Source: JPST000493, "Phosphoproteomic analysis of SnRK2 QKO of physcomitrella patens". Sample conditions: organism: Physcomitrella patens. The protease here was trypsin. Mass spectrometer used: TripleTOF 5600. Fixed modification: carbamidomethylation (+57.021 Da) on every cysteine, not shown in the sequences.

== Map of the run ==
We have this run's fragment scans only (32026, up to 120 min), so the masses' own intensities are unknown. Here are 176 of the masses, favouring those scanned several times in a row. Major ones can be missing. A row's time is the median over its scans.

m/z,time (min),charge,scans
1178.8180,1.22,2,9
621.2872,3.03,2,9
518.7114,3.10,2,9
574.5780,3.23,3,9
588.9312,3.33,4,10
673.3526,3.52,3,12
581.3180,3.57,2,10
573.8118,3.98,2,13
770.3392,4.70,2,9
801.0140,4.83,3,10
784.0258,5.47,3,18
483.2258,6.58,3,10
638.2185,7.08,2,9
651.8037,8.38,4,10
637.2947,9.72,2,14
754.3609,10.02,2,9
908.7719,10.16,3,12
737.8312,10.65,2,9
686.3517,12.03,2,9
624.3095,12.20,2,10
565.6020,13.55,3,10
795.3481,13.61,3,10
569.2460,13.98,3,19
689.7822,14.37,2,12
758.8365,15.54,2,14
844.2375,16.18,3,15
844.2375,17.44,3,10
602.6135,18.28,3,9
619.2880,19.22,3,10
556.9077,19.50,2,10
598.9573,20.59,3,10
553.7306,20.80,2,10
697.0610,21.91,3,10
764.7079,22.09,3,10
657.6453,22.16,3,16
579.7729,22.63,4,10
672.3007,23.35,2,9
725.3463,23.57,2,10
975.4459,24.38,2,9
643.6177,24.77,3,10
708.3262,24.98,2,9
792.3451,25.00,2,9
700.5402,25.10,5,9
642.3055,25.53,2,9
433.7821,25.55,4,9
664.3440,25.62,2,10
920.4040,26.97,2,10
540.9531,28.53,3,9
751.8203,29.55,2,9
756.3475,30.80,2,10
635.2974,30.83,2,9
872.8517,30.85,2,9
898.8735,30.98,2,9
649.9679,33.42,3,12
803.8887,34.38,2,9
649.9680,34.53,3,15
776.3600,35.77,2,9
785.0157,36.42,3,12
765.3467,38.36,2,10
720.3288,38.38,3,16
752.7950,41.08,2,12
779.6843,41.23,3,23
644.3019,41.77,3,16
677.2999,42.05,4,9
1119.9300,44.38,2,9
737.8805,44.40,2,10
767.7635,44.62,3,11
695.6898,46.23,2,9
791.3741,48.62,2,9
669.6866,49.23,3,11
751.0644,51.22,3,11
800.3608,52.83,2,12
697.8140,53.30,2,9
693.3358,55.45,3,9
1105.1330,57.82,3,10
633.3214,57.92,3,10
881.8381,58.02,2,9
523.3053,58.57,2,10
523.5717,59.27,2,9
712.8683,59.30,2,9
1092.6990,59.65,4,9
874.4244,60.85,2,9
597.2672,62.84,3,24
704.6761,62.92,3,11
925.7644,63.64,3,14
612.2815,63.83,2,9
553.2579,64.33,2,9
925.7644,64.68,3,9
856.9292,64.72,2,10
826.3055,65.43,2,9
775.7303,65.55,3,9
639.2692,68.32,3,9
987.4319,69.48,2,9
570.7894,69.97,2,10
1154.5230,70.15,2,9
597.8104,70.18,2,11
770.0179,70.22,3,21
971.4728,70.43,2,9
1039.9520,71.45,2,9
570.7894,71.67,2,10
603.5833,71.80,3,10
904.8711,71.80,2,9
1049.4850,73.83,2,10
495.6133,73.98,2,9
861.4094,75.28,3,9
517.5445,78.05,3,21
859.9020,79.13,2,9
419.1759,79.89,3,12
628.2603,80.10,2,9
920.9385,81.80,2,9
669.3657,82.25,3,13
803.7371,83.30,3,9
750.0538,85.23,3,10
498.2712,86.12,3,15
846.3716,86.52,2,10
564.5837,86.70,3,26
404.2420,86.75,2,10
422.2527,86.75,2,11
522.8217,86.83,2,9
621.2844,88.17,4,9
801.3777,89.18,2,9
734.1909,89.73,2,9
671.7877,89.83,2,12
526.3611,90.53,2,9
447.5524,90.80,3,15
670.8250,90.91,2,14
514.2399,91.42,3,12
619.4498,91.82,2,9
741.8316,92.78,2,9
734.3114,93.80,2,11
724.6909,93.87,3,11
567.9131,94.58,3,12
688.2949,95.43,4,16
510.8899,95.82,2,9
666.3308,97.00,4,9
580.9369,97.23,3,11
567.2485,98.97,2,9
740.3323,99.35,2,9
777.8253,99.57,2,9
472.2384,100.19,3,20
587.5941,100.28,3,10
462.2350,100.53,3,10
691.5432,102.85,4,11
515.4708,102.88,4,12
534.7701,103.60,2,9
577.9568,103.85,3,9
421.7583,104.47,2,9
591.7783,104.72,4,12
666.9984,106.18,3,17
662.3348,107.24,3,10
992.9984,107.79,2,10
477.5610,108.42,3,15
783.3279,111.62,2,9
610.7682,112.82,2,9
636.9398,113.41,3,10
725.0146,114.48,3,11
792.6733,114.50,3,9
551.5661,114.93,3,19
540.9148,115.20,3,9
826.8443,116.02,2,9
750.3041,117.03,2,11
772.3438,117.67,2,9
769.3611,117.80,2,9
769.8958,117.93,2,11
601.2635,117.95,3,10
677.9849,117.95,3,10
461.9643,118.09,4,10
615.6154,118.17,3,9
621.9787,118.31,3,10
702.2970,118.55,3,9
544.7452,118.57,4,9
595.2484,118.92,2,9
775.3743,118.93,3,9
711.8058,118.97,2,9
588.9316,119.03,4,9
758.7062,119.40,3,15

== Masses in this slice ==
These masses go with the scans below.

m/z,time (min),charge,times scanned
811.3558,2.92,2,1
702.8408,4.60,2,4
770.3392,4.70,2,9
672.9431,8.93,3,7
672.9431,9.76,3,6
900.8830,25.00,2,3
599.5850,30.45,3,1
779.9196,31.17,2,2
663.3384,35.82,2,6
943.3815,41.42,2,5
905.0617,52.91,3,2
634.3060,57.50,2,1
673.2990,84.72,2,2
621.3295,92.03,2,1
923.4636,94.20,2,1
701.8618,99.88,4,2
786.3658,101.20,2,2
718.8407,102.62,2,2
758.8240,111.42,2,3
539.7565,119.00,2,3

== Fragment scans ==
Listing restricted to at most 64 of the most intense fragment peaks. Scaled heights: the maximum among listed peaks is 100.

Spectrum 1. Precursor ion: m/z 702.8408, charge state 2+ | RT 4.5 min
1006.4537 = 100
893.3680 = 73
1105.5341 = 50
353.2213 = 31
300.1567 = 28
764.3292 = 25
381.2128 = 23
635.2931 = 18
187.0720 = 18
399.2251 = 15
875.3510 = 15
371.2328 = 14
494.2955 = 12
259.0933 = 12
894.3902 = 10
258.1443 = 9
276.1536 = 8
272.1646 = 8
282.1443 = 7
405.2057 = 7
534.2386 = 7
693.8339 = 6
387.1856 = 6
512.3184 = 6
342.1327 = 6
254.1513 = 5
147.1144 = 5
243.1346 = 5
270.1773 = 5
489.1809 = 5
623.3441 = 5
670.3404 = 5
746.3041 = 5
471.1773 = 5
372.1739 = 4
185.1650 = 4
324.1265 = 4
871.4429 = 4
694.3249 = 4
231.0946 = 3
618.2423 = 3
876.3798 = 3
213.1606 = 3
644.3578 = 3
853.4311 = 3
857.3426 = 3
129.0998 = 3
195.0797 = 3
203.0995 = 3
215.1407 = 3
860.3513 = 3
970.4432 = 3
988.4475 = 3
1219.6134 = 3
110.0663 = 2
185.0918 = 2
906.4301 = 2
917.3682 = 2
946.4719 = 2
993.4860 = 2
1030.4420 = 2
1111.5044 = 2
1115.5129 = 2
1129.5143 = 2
Marked peaks: 147.1144 is y1 | 276.1536 is y2 | 405.2057 is y3 | 534.2386 is y4 | 635.2931 is y5 | 764.3292 is y6 | 893.3680 is y7 | 1006.4537 is y8 | 1105.5341 is y9 | 187.0720 is b2 | 300.1567 is b3 | 399.2251 is b4 | 871.4429 is b8 | 1129.5143 is b10 | 258.1443 is y2-H2O | 387.1856 is y3-H2O | 875.3510 is y7-H2O | 988.4475 is y8-H2O | 282.1443 is b3-H2O | 381.2128 is b4-H2O | 494.2955 is b5-H2O | 623.3441 is b6-H2O | 853.4311 is b8-H2O | 1111.5044 is b10-H2O | 272.1646 is a3 | 371.2328 is a4 | 693.8339 is precursor-H2O++ | 694.3249 is precursor-NH3++ | 185.1650 is internal-LV-CO | 213.1606 is internal-LV | 215.1407 is internal-LE-CO | 243.1346 is internal-LE | 259.0933 is internal-EE | 489.1809 is internal-EETE
Sequence: EGLVLEETEEEK
Est. probability: 0.99

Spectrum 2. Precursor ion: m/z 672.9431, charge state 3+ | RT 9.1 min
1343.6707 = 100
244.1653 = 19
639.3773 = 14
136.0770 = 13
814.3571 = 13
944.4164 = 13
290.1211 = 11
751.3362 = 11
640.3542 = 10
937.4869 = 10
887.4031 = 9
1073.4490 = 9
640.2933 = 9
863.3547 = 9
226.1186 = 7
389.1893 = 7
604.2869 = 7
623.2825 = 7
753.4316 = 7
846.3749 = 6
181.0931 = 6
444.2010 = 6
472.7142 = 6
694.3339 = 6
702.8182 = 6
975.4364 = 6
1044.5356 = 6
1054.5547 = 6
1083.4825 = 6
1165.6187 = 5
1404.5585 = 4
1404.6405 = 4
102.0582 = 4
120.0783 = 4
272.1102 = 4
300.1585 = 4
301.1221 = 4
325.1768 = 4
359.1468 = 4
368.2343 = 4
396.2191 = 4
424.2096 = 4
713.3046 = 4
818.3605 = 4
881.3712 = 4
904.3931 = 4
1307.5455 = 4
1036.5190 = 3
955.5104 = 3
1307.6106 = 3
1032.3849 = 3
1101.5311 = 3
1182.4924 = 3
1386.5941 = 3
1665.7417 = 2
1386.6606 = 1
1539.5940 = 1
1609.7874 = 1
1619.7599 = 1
Marked peaks: 604.2869 is y4 | 887.4031 is y7 | 444.2010 is y7++ | 944.4164 is y8 | 472.7142 is y8++ | 1073.4490 is y9 | 1307.5455 is y11 | 1404.6405 is y12 | 702.8182 is y12++ | 751.3362 is y13++ | 863.3547 is y15++ | 1386.5941 is y12-H2O | 814.3571 is y15-H3PO4++ | 846.3749 is b8-H3PO4 | 975.4364 is b9-H3PO4 | 640.2933 is precursor-H3PO4+++ | 120.0783 is immonium F | 136.0770 is immonium Y
Sequence: YQGS(+79.97)PPSFEGPGEYHER
Est. probability: 0.99

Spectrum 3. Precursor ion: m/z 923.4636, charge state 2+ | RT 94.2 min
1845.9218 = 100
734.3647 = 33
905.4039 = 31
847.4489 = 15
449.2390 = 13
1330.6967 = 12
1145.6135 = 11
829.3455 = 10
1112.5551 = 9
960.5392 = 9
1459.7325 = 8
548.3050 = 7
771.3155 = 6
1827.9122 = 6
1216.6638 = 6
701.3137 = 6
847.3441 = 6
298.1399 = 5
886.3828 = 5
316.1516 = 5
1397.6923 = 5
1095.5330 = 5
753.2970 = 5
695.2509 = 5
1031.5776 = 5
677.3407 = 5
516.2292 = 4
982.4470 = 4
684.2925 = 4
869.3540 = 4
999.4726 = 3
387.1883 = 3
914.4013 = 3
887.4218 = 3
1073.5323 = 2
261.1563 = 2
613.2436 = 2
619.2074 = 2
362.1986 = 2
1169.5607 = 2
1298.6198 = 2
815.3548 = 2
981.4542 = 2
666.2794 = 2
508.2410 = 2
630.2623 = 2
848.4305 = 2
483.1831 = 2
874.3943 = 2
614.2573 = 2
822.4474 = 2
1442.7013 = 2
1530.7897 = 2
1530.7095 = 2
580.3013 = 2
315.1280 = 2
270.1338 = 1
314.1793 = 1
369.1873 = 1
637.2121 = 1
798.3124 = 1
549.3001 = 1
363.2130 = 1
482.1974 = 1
Marked peaks: 261.1563 is y2 | 362.1986 is y3 | 449.2390 is y4 | 548.3050 is y5 | 677.3407 is y6 | 734.3647 is y7 | 847.4489 is y8 | 960.5392 is y9 | 1031.5776 is y10 | 1145.6135 is y11 | 1216.6638 is y12 | 1330.6967 is y13 | 1459.7325 is y14 | 1530.7897 is y15 | 822.4474 is y16++ | 316.1516 is b3 | 387.1883 is b4 | 516.2292 is b5 | 630.2623 is b6 | 701.3137 is b7 | 815.3548 is b8 | 886.3828 is b9 | 999.4726 is b10 | 1112.5551 is b11 | 1169.5607 is b12 | 1298.6198 is b13 | 1397.6923 is b14 | 1442.7013 is y14-NH3 | 298.1399 is b3-H2O | 613.2436 is b6-NH3 | 684.2925 is b7-NH3 | 798.3124 is b8-NH3 | 869.3540 is b9-NH3 | 981.4542 is b10-H2O | 982.4470 is b10-NH3 | 1095.5330 is b11-NH3 | 1845.9218 is precursor | 315.1280 is internal-AEN
Sequence: DSLAENANALIGEVSTNK
Est. probability: 0.99

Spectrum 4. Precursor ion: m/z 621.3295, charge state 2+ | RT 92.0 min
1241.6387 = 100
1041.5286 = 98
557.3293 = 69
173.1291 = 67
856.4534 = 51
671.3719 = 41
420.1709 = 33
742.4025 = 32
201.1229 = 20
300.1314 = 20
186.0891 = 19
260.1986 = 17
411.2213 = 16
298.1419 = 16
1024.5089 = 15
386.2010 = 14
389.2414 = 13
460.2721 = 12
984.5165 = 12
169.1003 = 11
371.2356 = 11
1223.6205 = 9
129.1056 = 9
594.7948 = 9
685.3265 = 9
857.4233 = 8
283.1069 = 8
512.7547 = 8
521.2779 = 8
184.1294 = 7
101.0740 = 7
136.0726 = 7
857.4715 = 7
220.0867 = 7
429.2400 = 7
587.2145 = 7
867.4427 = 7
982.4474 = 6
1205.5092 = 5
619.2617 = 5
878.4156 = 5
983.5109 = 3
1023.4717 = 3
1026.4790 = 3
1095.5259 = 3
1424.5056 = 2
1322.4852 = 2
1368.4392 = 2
Marked peaks: 260.1986 is y2 | 389.2414 is y3 | 460.2721 is y4 | 557.3293 is y5 | 671.3719 is y6 | 742.4025 is y7 | 856.4534 is y8 | 984.5165 is y9 | 1041.5286 is y10 | 521.2779 is y10++ | 201.1229 is b2 | 386.2010 is b4 | 685.3265 is b7 | 982.4474 is b10 | 1095.5259 is b11 | 371.2356 is y3-H2O | 1024.5089 is y10-NH3 | 512.7547 is y10-NH3++ | 173.1291 is a2 | 186.0891 is internal-GQ | 298.1419 is internal-PAE | 300.1314 is internal-GQN | 411.2213 is internal-PAEL
Sequence: SIGQNANPAELK
Est. probability: 0.99

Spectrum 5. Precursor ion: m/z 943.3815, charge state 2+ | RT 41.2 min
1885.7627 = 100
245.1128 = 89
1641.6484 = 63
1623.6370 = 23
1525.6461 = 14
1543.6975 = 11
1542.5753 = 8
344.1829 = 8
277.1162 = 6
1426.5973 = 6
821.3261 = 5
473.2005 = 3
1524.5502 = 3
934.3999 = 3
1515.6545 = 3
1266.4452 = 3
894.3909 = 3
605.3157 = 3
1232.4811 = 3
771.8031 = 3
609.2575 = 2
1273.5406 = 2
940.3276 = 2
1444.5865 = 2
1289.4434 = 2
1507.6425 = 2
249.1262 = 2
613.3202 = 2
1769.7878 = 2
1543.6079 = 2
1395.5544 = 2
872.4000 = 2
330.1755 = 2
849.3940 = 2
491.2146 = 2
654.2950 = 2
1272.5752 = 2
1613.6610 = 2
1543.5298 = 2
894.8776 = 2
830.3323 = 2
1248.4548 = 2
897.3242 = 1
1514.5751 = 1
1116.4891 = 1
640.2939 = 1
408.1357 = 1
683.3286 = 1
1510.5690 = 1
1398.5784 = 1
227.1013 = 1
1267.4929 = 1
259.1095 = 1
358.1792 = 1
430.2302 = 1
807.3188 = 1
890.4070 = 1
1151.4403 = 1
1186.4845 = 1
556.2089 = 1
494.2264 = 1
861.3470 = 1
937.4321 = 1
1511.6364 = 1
Marked peaks: 245.1128 is y2 | 344.1829 is y3 | 849.3940 is y8 | 1395.5544 is y12 | 1510.5690 is y13 | 277.1162 is b2 | 491.2146 is b4 | 1289.4434 is b10 | 1542.5753 is b13 | 771.8031 is b13++ | 1641.6484 is b14 | 821.3261 is b14++ | 227.1013 is y2-H2O | 259.1095 is b2-H2O | 358.1792 is b3-H2O | 473.2005 is b4-H2O | 1524.5502 is b13-H2O | 1623.6370 is b14-H2O | 249.1262 is a2 | 1514.5751 is a13 | 1613.6610 is a14 | 894.3909 is precursor-H3PO4++ | 1885.7627 is precursor
Sequence: EFVDY(+79.97)SSEHDGPVVPE
Est. probability: 0.40
Close rivals: EFVDYS(+79.97)SEHDGPVVPE 0.35; EFVDYSS(+79.97)EHDGPVVPE 0.15

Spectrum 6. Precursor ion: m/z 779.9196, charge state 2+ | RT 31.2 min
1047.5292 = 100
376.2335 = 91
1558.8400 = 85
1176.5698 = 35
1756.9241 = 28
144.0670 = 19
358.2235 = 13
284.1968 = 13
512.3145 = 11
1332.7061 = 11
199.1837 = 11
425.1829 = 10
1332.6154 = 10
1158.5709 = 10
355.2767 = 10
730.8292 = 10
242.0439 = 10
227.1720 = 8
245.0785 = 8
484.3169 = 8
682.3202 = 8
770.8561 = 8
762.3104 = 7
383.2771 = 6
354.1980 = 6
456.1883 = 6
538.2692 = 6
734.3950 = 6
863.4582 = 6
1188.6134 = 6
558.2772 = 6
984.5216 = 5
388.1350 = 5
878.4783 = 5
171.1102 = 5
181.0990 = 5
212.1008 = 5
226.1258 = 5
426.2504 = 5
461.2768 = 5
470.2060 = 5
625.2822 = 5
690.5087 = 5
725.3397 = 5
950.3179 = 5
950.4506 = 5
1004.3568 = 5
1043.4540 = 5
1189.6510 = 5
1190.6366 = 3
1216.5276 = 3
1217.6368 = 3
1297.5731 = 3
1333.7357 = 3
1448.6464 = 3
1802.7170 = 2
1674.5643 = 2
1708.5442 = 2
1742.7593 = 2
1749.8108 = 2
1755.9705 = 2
Marked peaks: 461.2768 is y5 | 734.3950 is y8 | 863.4582 is y9 | 1047.5292 is y11 | 1176.5698 is y12 | 227.1720 is b2 | 284.1968 is b3 | 512.3145 is b5 | 1158.5709 is y12-H2O | 199.1837 is a2 | 1558.8400 is precursor
Sequence: IIGVEPSESSVLSGGK
Est. probability: 0.90

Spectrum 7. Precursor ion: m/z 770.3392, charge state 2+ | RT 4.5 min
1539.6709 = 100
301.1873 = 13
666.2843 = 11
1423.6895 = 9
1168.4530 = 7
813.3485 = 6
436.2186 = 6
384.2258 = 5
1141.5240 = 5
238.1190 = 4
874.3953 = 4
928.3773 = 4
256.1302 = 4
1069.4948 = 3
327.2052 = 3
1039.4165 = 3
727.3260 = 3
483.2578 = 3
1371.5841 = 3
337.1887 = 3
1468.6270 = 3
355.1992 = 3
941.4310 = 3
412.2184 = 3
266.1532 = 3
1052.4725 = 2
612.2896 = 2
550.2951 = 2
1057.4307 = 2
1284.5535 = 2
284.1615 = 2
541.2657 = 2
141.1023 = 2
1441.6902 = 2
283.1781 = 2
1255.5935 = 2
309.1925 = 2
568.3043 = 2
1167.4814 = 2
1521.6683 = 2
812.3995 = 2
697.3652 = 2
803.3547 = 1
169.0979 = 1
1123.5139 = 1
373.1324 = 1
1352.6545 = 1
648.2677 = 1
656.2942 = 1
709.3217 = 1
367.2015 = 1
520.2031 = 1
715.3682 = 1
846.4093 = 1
Marked peaks: 301.1873 is y3 | 666.2843 is y6 | 813.3485 is y7 | 928.3773 is y8 | 1057.4307 is y9 | 1284.5535 is y11 | 1371.5841 is y12 | 1468.6270 is y13 | 169.0979 is b2 | 256.1302 is b3 | 355.1992 is b4 | 483.2578 is b5 | 612.2896 is b6 | 727.3260 is b7 | 874.3953 is b8 | 283.1781 is y3-H2O | 284.1615 is y3-NH3 | 384.2258 is y4-H3PO4 | 568.3043 is y6-H3PO4 | 648.2677 is y6-H2O | 715.3682 is y7-H3PO4 | 1039.4165 is y9-H2O | 520.2031 is y9-H2O++ | 1167.4814 is y10-H2O | 1168.4530 is y10-NH3 | 238.1190 is b3-H2O | 337.1887 is b4-H2O | 709.3217 is b7-H2O | 1141.5240 is b11-H3PO4 | 141.1023 is a2 | 327.2052 is a4 | 1539.6709 is precursor | 412.2184 is internal-PSVQ | 541.2657 is internal-PSVQE
Sequence: APSVQEDFPST(+79.97)PGK
Est. probability: 0.95

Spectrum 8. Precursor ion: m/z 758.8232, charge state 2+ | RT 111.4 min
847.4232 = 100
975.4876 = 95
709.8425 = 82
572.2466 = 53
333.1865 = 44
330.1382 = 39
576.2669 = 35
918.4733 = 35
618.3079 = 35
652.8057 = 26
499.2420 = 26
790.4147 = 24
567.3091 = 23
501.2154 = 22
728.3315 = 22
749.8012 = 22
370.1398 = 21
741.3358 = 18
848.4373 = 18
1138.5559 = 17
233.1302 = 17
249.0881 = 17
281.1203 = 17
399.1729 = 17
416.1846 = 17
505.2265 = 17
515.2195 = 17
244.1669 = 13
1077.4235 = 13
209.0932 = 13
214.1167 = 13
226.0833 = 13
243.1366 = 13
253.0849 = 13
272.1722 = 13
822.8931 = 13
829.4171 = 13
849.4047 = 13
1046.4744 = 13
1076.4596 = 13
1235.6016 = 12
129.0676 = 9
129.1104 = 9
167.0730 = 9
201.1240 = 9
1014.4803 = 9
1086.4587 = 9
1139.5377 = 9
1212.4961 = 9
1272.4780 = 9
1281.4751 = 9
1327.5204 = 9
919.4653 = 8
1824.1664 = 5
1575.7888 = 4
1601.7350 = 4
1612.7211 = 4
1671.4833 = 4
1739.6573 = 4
Marked peaks: 333.1865 is y3 | 505.2265 is y5 | 576.2669 is y6 | 790.4147 is y8 | 847.4232 is y9 | 918.4733 is y10 | 975.4876 is y11 | 1138.5559 is y12 | 1235.6016 is y13 | 618.3079 is y13++ | 829.4171 is y9-H2O | 652.8057 is y14-H3PO4++ | 281.1203 is b4-H3PO4 | 501.2154 is b6-H3PO4 | 572.2466 is b7-H3PO4 | 709.8425 is precursor-H3PO4++ | 129.0676 is internal-GA
Sequence: GGS(+79.97)PYGAGTLAGDGTR
Est. probability: 0.99

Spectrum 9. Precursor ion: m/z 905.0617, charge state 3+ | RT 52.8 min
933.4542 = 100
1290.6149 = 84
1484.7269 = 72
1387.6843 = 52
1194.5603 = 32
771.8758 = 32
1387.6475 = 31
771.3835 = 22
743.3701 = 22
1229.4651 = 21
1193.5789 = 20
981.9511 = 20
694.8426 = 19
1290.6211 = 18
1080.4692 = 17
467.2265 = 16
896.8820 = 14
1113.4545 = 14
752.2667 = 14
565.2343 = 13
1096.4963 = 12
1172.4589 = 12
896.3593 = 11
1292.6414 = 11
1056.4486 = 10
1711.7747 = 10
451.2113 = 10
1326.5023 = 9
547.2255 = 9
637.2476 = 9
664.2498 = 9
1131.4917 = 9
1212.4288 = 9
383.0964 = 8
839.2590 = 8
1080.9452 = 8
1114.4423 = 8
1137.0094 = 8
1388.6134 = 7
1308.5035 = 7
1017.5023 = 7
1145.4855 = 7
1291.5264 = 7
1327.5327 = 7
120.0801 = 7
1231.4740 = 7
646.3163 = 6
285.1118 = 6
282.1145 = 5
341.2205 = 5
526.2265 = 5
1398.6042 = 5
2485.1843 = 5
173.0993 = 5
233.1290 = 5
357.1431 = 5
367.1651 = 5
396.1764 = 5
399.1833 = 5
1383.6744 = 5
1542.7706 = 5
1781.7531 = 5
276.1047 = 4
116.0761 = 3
Marked peaks: 933.4542 is y9 | 467.2265 is y9++ | 1096.4963 is y10 | 1193.5789 is y11 | 1290.6211 is y12 | 1387.6843 is y13 | 1484.7269 is y14 | 771.3835 is y15++ | 383.0964 is b4 | 752.2667 is b8 | 1229.4651 is b13 | 1326.5023 is b14 | 1131.4917 is b13-H3PO4 | 1212.4288 is b13-NH3 | 1308.5035 is b14-H2O | 357.1431 is internal-PGSD | 120.0801 is immonium F
Sequence: GASS(+79.97)PSNASEGFGPPPPYPGSDESTLK
Est. probability: 0.70
Close rivals: GAS(+79.97)SPSNASEGFGPPPPYPGSDESTLK 0.15

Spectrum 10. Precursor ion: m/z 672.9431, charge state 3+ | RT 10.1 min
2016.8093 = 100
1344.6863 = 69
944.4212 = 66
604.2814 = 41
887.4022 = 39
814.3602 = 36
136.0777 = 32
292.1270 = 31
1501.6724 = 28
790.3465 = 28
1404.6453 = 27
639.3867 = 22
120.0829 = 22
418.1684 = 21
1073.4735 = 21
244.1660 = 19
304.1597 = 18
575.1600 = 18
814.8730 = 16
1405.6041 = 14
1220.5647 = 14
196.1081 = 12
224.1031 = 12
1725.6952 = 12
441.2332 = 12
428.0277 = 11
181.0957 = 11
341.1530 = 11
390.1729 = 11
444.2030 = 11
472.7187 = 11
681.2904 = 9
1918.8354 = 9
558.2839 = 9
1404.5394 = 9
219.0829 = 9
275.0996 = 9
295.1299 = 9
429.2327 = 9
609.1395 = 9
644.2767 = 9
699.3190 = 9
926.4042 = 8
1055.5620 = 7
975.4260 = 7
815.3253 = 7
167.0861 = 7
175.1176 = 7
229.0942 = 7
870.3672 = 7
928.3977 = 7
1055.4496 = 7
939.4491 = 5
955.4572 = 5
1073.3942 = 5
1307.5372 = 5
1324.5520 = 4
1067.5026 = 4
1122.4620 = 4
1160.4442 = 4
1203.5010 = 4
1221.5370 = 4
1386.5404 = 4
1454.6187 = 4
The same precursor as scan 2. Recurring here: that scan's y4, y7, y7++, y8, y8++ and y12.
Marked peaks: 175.1176 is y1 | 304.1597 is y2 | 604.2814 is y4 | 790.3465 is y6 | 887.4022 is y7 | 444.2030 is y7++ | 944.4212 is y8 | 472.7187 is y8++ | 1073.4735 is y9 | 1404.6453 is y12 | 1501.6724 is y13 | 1725.6952 is y15 | 292.1270 is b2 | 1073.3942 is b9 | 870.3672 is y7-NH3 | 926.4042 is y8-H2O | 1055.4496 is y9-H2O | 1203.5010 is y10-NH3 | 814.3602 is y15-H3PO4++ | 275.0996 is b2-NH3 | 418.1684 is b4-H3PO4 | 699.3190 is b7-H3PO4 | 975.4260 is b9-H3PO4 | 2016.8093 is precursor | 120.0829 is immonium F | 136.0777 is immonium Y
Sequence: YQGS(+79.97)PPSFEGPGEYHER
Est. probability: 0.98

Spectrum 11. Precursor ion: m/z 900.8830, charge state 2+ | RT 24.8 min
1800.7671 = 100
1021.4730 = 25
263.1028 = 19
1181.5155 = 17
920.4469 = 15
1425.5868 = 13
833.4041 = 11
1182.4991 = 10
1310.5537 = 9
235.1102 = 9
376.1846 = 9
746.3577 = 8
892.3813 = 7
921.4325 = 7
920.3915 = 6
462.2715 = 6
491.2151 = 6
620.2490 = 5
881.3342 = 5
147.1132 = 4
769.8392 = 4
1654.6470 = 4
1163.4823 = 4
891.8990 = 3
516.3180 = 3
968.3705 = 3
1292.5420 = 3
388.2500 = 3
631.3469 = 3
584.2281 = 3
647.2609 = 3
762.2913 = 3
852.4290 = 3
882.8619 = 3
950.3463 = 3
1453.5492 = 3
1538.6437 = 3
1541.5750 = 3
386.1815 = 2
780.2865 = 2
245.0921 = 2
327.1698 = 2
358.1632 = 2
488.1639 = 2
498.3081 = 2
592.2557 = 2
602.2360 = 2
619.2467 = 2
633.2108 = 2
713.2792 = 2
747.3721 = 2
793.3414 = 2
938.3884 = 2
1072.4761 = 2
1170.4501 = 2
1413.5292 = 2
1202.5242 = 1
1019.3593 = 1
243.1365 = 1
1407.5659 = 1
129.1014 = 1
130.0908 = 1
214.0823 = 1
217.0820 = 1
Marked peaks: 147.1132 is y1 | 388.2500 is y3 | 516.3180 is y4 | 631.3469 is y5 | 746.3577 is y6 | 833.4041 is y7 | 920.4469 is y8 | 1021.4730 is y9 | 1181.5155 is y10 | 1310.5537 is y11 | 1425.5868 is y12 | 1538.6437 is y13 | 769.8392 is y13++ | 263.1028 is b2 | 376.1846 is b3 | 491.2151 is b4 | 620.2490 is b5 | 780.2865 is b6 | 881.3342 is b7 | 968.3705 is b8 | 1413.5292 is b12 | 1541.5750 is b13 | 1654.6470 is b14 | 129.1014 is y1-H2O | 498.3081 is y4-H2O | 1163.4823 is y10-H2O | 1292.5420 is y11-H2O | 647.2609 is y11-NH3++ | 1407.5659 is y12-H2O | 245.0921 is b2-H2O | 602.2360 is b5-H2O | 762.2913 is b6-H2O | 950.3463 is b8-H2O | 235.1102 is a2 | 892.3813 is precursor-NH3++ | 1800.7671 is precursor | 358.1632 is internal-LDE
Sequence: DFLDECTSSDDQQLK
Est. probability: 0.99

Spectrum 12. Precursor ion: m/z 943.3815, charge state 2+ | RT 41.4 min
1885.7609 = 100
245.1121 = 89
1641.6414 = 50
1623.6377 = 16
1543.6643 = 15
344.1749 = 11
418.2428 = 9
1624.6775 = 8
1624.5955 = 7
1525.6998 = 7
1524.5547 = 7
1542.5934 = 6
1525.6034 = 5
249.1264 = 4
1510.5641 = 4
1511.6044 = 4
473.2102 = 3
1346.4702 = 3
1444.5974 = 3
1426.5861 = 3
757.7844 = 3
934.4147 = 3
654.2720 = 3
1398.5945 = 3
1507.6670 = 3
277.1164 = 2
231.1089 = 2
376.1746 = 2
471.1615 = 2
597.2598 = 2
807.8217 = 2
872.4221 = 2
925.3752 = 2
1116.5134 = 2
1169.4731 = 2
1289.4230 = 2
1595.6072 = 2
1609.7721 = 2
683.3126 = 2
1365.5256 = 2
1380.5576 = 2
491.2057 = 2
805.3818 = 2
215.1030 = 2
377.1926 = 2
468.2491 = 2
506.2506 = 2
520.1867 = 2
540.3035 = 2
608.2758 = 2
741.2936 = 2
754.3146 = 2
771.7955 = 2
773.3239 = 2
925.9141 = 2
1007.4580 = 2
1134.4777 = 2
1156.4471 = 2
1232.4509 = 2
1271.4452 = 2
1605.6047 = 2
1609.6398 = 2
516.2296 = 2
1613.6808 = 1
Marked peaks: 245.1121 is y2 | 344.1749 is y3 | 540.3035 is y5 | 1510.5641 is y13 | 1609.6398 is y14 | 277.1164 is b2 | 491.2057 is b4 | 654.2720 is b5 | 1289.4230 is b10 | 1346.4702 is b11 | 1542.5934 is b13 | 771.7955 is b13++ | 1641.6414 is b14 | 473.2102 is b4-H2O | 1271.4452 is b10-H2O | 1444.5974 is b13-H3PO4 | 1524.5547 is b13-H2O | 1543.6643 is b14-H3PO4 | 1623.6377 is b14-H2O | 249.1264 is a2 | 215.1030 is internal-VD
Sequence: EFVDYSS(+79.97)EHDGPVVPE
Est. probability: 0.50
Close rivals: EFVDYS(+79.97)SEHDGPVVPE 0.45

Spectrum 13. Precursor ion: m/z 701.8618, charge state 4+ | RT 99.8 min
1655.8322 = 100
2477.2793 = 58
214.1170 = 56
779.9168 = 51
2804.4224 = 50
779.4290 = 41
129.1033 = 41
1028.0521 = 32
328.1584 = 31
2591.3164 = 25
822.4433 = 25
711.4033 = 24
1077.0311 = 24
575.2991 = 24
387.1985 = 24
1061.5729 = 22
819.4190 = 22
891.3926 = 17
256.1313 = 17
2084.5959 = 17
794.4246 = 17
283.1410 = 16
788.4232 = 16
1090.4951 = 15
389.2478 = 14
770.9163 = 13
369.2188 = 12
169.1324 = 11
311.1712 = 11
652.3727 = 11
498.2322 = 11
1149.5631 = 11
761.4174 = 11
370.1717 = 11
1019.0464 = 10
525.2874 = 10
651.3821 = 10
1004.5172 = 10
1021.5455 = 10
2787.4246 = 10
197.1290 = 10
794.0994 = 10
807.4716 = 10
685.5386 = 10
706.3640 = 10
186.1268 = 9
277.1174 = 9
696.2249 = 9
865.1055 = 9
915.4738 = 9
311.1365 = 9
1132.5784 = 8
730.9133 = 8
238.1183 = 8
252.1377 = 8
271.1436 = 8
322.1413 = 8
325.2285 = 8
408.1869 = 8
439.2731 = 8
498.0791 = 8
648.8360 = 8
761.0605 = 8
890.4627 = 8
Marked peaks: 389.2478 is y4 | 651.3821 is y6 | 807.4716 is y7 | 387.1985 is y11+++ | 1655.8322 is y16 | 1077.0311 is y21++ | 761.0605 is y22+++ | 2477.2793 is y24 | 2591.3164 is y25 | 214.1170 is b3 | 328.1584 is b4 | 652.3727 is b7 | 1021.5455 is b11 | 575.2991 is b12++ | 129.1033 is y1-H2O | 1061.5729 is y11-H3PO4 | 730.9133 is y15-H3PO4++ | 779.4290 is y16-H3PO4++ | 819.4190 is y16-H2O++ | 1028.0521 is y21-H3PO4++ | 311.1365 is b4-NH3 | 408.1869 is b5-NH3 | 890.4627 is b10-NH3 | 1004.5172 is b11-NH3 | 1132.5784 is b12-NH3 | 186.1268 is a3 | 2804.4224 is precursor | 169.1324 is internal-PV-CO | 197.1290 is internal-PV | 238.1183 is internal-PGT-H2O | 256.1313 is internal-PGT | 283.1410 is internal-QPG | 311.1712 is internal-VNP | 370.1717 is internal-PGTN | 498.2322 is internal-PGTNQ
Sequence: GGVNPVKPGTNQPGTLQGGGT(+79.97)RYVGGKK
Est. probability: 0.70
Close rivals: GGVNPVKPGTNQPGT(+79.97)LQGGGTRYVGGKK 0.20

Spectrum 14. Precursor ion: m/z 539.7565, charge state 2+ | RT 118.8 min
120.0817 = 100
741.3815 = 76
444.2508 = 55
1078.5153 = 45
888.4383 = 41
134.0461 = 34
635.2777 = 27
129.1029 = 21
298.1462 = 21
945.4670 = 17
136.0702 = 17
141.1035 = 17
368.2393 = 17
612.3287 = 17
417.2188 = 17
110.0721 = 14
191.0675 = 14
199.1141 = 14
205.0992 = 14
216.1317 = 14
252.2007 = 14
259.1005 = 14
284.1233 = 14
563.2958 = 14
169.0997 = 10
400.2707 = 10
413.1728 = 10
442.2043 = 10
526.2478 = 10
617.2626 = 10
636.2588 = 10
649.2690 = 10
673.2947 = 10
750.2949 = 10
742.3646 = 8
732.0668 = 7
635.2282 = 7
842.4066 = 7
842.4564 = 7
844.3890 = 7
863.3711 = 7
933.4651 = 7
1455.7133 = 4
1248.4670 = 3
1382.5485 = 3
Marked peaks: 134.0461 is y1 | 191.0675 is y2 | 635.2777 is y6 | 750.2949 is y7 | 863.3711 is y8 | 216.1317 is b2 | 444.2508 is b4 | 612.3287 is b6 | 741.3815 is b7 | 888.4383 is b8 | 945.4670 is b9 | 617.2626 is y6-H2O | 205.0992 is internal-FG | 284.1233 is internal-DPA | 120.0817 is immonium F
Sequence: SKLDPAEFGD
Est. probability: 0.99

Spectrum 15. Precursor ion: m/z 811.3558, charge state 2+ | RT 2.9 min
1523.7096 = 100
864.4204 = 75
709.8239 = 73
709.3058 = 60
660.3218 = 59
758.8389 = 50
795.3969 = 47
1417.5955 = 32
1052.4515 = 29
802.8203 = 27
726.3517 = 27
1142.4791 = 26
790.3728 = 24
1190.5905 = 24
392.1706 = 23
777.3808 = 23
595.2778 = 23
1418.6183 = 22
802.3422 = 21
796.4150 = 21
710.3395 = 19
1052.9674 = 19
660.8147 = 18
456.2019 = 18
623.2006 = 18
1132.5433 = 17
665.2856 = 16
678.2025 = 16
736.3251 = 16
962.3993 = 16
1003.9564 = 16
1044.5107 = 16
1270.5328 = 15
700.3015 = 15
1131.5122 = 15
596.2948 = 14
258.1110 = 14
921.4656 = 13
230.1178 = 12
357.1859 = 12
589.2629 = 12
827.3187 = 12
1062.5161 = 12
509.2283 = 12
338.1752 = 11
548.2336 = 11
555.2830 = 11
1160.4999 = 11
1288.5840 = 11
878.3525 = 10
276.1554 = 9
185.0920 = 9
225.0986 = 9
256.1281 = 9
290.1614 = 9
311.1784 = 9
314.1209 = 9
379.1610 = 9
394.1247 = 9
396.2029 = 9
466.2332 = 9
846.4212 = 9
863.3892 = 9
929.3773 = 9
Marked peaks: 660.3218 is y6 | 827.3187 is y7 | 225.0986 is b2 | 595.2778 is b5 | 795.3969 is b7 | 962.3993 is b8 | 1160.4999 is b10 | 1417.5955 is b12 | 709.3058 is b12++ | 758.8389 is b13++ | 665.2856 is b6-NH3 | 864.4204 is b8-H3PO4 | 1062.5161 is b10-H3PO4 | 1142.4791 is b10-H2O | 1190.5905 is b11-H3PO4 | 700.3015 is b12-H2O++ | 258.1110 is internal-QE
Sequence: HSLQESLS(+79.97)PTQEVS
Est. probability: 0.98

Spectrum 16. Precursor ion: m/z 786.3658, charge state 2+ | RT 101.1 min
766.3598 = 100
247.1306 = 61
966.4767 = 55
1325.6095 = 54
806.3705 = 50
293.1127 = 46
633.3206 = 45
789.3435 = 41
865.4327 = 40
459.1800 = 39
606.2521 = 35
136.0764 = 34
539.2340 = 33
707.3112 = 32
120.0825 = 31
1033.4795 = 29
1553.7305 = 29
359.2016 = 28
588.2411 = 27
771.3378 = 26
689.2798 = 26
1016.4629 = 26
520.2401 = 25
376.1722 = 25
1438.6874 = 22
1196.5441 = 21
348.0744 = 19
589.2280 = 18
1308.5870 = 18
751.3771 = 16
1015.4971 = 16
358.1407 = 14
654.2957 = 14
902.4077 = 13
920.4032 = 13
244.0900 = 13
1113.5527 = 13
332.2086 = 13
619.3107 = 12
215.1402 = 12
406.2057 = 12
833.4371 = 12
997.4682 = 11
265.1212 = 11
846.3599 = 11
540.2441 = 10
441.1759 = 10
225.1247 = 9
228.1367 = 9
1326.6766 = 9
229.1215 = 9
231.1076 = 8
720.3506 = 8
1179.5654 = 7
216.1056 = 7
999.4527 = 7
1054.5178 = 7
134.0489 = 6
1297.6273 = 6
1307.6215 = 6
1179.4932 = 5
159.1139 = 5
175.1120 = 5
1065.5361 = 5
Marked peaks: 247.1306 is y2 | 376.1722 is y3 | 539.2340 is y4 | 766.3598 is y7 | 865.4327 is y8 | 966.4767 is y9 | 1113.5527 is y10 | 244.0900 is b2 | 358.1407 is b3 | 459.1800 is b4 | 606.2521 is b5 | 707.3112 is b6 | 806.3705 is b7 | 920.4032 is b9 | 1033.4795 is b10 | 1196.5441 is b11 | 1325.6095 is b12 | 1438.6874 is b13 | 229.1215 is y2-H2O | 441.1759 is b4-H2O | 588.2411 is b5-H2O | 589.2280 is b5-NH3 | 689.2798 is b6-H2O | 789.3435 is b7-NH3 | 846.3599 is b8-NH3 | 902.4077 is b9-H2O | 1015.4971 is b10-H2O | 1016.4629 is b10-NH3 | 1308.5870 is b12-NH3 | 228.1367 is internal-GGL | 293.1127 is internal-YE | 120.0825 is immonium F | 136.0764 is immonium Y
Sequence: NENTFTVGGLYELD
Est. probability: 0.99

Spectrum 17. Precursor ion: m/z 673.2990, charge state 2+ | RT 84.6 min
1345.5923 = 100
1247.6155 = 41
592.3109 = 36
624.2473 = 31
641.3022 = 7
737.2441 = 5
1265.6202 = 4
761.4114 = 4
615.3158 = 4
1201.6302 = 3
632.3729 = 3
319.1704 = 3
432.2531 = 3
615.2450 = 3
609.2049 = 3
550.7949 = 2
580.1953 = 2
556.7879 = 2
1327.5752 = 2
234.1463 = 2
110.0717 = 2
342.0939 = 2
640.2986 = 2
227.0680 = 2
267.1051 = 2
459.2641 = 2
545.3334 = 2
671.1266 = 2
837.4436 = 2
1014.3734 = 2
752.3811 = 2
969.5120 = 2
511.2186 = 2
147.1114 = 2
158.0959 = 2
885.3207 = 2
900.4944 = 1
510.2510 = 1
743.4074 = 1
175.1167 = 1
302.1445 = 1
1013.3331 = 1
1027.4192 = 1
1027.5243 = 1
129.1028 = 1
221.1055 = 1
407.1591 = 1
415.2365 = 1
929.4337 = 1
Marked peaks: 175.1167 is y1 | 319.1704 is y3 | 432.2531 is y4 | 545.3334 is y5 | 632.3729 is y6 | 761.4114 is y7 | 459.2641 is y8++ | 1027.4192 is b8 | 302.1445 is y3-NH3 | 415.2365 is y4-NH3 | 743.4074 is y7-H2O | 900.4944 is y8-NH3 | 550.7949 is y10-H3PO4++ | 929.4337 is b8-H3PO4 | 1345.5923 is precursor
Sequence: M(+15.99)NS(+79.97)RESLLGSR
Est. probability: 0.90

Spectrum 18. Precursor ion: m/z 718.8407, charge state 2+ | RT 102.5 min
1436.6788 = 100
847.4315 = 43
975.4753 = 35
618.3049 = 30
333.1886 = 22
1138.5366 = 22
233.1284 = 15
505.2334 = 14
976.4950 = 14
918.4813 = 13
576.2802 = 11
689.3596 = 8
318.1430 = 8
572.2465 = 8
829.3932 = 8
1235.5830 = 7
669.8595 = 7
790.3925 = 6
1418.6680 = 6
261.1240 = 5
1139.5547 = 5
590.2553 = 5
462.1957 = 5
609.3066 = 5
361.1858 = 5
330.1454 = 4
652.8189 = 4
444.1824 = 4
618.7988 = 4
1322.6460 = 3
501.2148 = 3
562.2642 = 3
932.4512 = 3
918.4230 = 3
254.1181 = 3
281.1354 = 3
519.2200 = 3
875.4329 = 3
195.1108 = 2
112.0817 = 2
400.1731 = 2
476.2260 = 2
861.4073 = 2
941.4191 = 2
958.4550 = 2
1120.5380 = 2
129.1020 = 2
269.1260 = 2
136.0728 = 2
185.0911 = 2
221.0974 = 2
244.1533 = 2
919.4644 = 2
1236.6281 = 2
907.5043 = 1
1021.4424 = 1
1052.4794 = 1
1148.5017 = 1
Compared with scan 8, this peptide measures about 79.97 Da lighter. Shared peaks include scan 8's y5, y6, y9, y10, y11, y12, y13 and y13++.
Marked peaks: 333.1886 is y3 | 505.2334 is y5 | 576.2802 is y6 | 689.3596 is y7 | 790.3925 is y8 | 847.4315 is y9 | 918.4813 is y10 | 975.4753 is y11 | 1138.5366 is y12 | 1235.5830 is y13 | 618.3049 is y13++ | 1322.6460 is y14 | 462.1957 is b5 | 519.2200 is b6 | 590.2553 is b7 | 861.4073 is b10 | 932.4512 is b11 | 958.4550 is y11-NH3 | 1120.5380 is y12-H2O | 609.3066 is y13-H2O++ | 652.8189 is y14-H2O++ | 444.1824 is b5-H2O | 501.2148 is b6-H2O | 572.2465 is b7-H2O | 562.2642 is a7 | 1436.6788 is precursor | 185.0911 is internal-SP | 233.1284 is internal-PY-CO | 261.1240 is internal-PY | 318.1430 is internal-PYG | 136.0728 is immonium Y
Sequence: GGSPYGAGTLAGDGTR
Est. probability: 0.99

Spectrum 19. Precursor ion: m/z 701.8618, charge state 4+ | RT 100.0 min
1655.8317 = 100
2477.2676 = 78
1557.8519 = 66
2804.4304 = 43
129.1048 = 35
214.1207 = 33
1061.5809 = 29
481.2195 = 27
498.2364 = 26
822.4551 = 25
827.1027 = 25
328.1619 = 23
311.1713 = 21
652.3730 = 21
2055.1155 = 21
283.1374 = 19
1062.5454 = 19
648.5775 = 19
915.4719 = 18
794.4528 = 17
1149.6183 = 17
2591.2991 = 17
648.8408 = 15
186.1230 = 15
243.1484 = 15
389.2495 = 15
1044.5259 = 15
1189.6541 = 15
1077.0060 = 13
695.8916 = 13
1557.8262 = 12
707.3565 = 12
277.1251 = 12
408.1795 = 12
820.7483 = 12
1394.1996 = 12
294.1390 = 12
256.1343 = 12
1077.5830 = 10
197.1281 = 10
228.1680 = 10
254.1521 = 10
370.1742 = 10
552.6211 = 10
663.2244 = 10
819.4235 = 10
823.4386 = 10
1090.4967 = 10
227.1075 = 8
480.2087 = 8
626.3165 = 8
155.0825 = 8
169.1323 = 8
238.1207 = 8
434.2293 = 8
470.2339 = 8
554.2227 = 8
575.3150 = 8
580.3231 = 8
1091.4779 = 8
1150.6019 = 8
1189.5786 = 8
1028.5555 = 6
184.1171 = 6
Marked peaks: 389.2495 is y4 | 1655.8317 is y16 | 552.6211 is y16+++ | 2477.2676 is y24 | 2591.2991 is y25 | 214.1207 is b3 | 328.1619 is b4 | 652.3730 is b7 | 1149.6183 is b12 | 575.3150 is b12++ | 823.4386 is b17++ | 1061.5809 is y11-H3PO4 | 1189.6541 is y12-H3PO4 | 1557.8519 is y16-H3PO4 | 819.4235 is y16-H2O++ | 1028.5555 is b22-H3PO4++ | 186.1230 is a3 | 2804.4304 is precursor | 155.0825 is internal-PG | 169.1323 is internal-PV-CO | 197.1281 is internal-PV | 311.1713 is internal-VNP | 370.1742 is internal-PGTN
Sequence: GGVNPVKPGTNQPGTLQGGGT(+79.97)RYVGGKK
Est. probability: 0.85

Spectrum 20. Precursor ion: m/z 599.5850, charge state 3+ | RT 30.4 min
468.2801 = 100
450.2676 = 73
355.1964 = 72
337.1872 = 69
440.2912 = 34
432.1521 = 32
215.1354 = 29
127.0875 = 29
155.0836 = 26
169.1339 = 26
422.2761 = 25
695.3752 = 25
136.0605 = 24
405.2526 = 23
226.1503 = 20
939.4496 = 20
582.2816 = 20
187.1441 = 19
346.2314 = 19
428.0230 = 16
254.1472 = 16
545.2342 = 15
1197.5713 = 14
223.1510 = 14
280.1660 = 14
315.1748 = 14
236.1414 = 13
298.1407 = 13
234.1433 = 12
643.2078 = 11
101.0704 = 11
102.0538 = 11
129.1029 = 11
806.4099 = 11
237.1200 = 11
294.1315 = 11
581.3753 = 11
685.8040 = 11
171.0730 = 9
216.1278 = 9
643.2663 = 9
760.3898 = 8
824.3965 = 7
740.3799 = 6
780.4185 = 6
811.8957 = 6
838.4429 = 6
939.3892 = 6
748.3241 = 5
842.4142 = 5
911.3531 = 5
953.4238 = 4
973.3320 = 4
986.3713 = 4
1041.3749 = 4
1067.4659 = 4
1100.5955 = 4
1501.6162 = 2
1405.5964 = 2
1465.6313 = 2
Marked peaks: 234.1433 is y2 | 582.2816 is y5 | 695.3752 is y6 | 939.4496 is y8 | 643.2078 is b5 | 973.3320 is b8 | 129.1029 is y1-H2O | 806.4099 is y7-H2O | 432.1521 is b4-H3PO4 | 545.2342 is b5-H3PO4 | 1465.6313 is b13-H3PO4 | 101.0704 is immonium Q | 102.0538 is immonium E
Sequence: S(+79.97)M(+15.99)SQLSQDEINSFSK
Est. probability: 0.75
Close rivals: SM(+15.99)S(+79.97)QLSQDEINSFSK 0.15

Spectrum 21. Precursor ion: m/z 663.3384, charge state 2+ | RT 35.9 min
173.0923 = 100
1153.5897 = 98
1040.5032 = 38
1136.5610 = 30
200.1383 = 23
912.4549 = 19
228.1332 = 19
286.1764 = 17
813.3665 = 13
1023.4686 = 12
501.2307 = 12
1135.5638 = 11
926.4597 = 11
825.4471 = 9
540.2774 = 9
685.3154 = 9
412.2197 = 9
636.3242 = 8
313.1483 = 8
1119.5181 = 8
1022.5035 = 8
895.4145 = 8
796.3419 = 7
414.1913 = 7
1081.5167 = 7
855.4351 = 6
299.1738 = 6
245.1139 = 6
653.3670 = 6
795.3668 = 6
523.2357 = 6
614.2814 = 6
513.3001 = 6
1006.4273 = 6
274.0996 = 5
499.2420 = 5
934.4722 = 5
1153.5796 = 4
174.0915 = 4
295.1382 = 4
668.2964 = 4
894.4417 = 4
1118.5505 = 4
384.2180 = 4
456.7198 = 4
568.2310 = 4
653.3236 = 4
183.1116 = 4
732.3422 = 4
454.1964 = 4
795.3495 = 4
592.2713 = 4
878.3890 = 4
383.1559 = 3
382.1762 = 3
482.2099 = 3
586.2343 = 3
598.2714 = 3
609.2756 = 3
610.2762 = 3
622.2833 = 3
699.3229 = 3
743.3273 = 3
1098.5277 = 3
Marked peaks: 912.4549 is y8 | 456.7198 is y8++ | 1040.5032 is y9 | 1153.5897 is y10 | 173.0923 is b2 | 286.1764 is b3 | 894.4417 is y8-H2O | 895.4145 is y8-NH3 | 1022.5035 is y9-H2O | 1023.4686 is y9-NH3 | 1135.5638 is y10-H2O | 1136.5610 is y10-NH3 | 299.1738 is internal-IQG
Sequence: TAIQGHEEEAIK
Est. probability: 0.55

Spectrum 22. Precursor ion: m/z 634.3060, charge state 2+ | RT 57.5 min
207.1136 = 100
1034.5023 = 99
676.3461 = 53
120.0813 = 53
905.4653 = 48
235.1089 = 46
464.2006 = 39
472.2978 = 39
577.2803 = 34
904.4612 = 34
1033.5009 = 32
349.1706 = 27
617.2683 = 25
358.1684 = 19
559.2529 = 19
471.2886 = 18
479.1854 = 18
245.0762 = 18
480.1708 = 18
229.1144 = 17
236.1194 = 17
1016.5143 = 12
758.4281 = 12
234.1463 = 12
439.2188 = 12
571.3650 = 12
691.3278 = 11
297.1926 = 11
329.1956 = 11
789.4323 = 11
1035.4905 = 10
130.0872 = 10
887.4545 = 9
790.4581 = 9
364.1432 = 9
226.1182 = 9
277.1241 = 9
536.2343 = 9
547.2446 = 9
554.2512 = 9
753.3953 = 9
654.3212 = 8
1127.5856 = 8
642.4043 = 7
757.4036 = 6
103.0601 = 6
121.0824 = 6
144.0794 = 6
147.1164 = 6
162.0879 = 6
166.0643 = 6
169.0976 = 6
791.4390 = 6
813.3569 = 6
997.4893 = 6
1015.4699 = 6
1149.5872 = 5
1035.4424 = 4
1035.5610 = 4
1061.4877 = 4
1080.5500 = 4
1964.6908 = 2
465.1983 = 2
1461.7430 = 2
Marked peaks: 234.1463 is y2 | 349.1706 is y3 | 464.2006 is y4 | 577.2803 is y5 | 676.3461 is y6 | 789.4323 is y7 | 904.4612 is y8 | 1033.5009 is y9 | 235.1089 is b2 | 364.1432 is b3 | 479.1854 is b4 | 691.3278 is b6 | 130.0872 is y1-NH3 | 207.1136 is a2 | 245.0762 is internal-ED | 120.0813 is immonium F
Sequence: SFEDIVLDDSK
Est. probability: 0.99

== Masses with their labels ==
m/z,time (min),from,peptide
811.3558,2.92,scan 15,HSLQESLS(+79.97)PTQEVS
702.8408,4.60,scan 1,EGLVLEETEEEK
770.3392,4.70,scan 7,APSVQEDFPST(+79.97)PGK
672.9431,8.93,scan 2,YQGS(+79.97)PPSFEGPGEYHER
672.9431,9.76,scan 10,YQGS(+79.97)PPSFEGPGEYHER
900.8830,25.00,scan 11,DFLDECTSSDDQQLK
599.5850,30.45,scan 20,S(+79.97)M(+15.99)SQLSQDEINSFSK (site uncertain)
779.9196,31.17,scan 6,IIGVEPSESSVLSGGK
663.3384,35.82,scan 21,TAIQGHEEEAIK (uncertain)
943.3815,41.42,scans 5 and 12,EFVDYSS(+79.97)EHDGPVVPE (site uncertain)
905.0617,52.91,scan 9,GASS(+79.97)PSNASEGFGPPPPYPGSDESTLK (site uncertain)
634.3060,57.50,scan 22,SFEDIVLDDSK
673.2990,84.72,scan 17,M(+15.99)NS(+79.97)RESLLGSR
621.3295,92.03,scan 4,SIGQNANPAELK
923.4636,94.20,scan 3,DSLAENANALIGEVSTNK
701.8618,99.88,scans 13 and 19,GGVNPVKPGTNQPGTLQGGGT(+79.97)RYVGGKK
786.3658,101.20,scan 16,NENTFTVGGLYELD
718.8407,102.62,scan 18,GGSPYGAGTLAGDGTR
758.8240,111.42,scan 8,GGS(+79.97)PYGAGTLAGDGTR
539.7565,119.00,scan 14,SKLDPAEFGD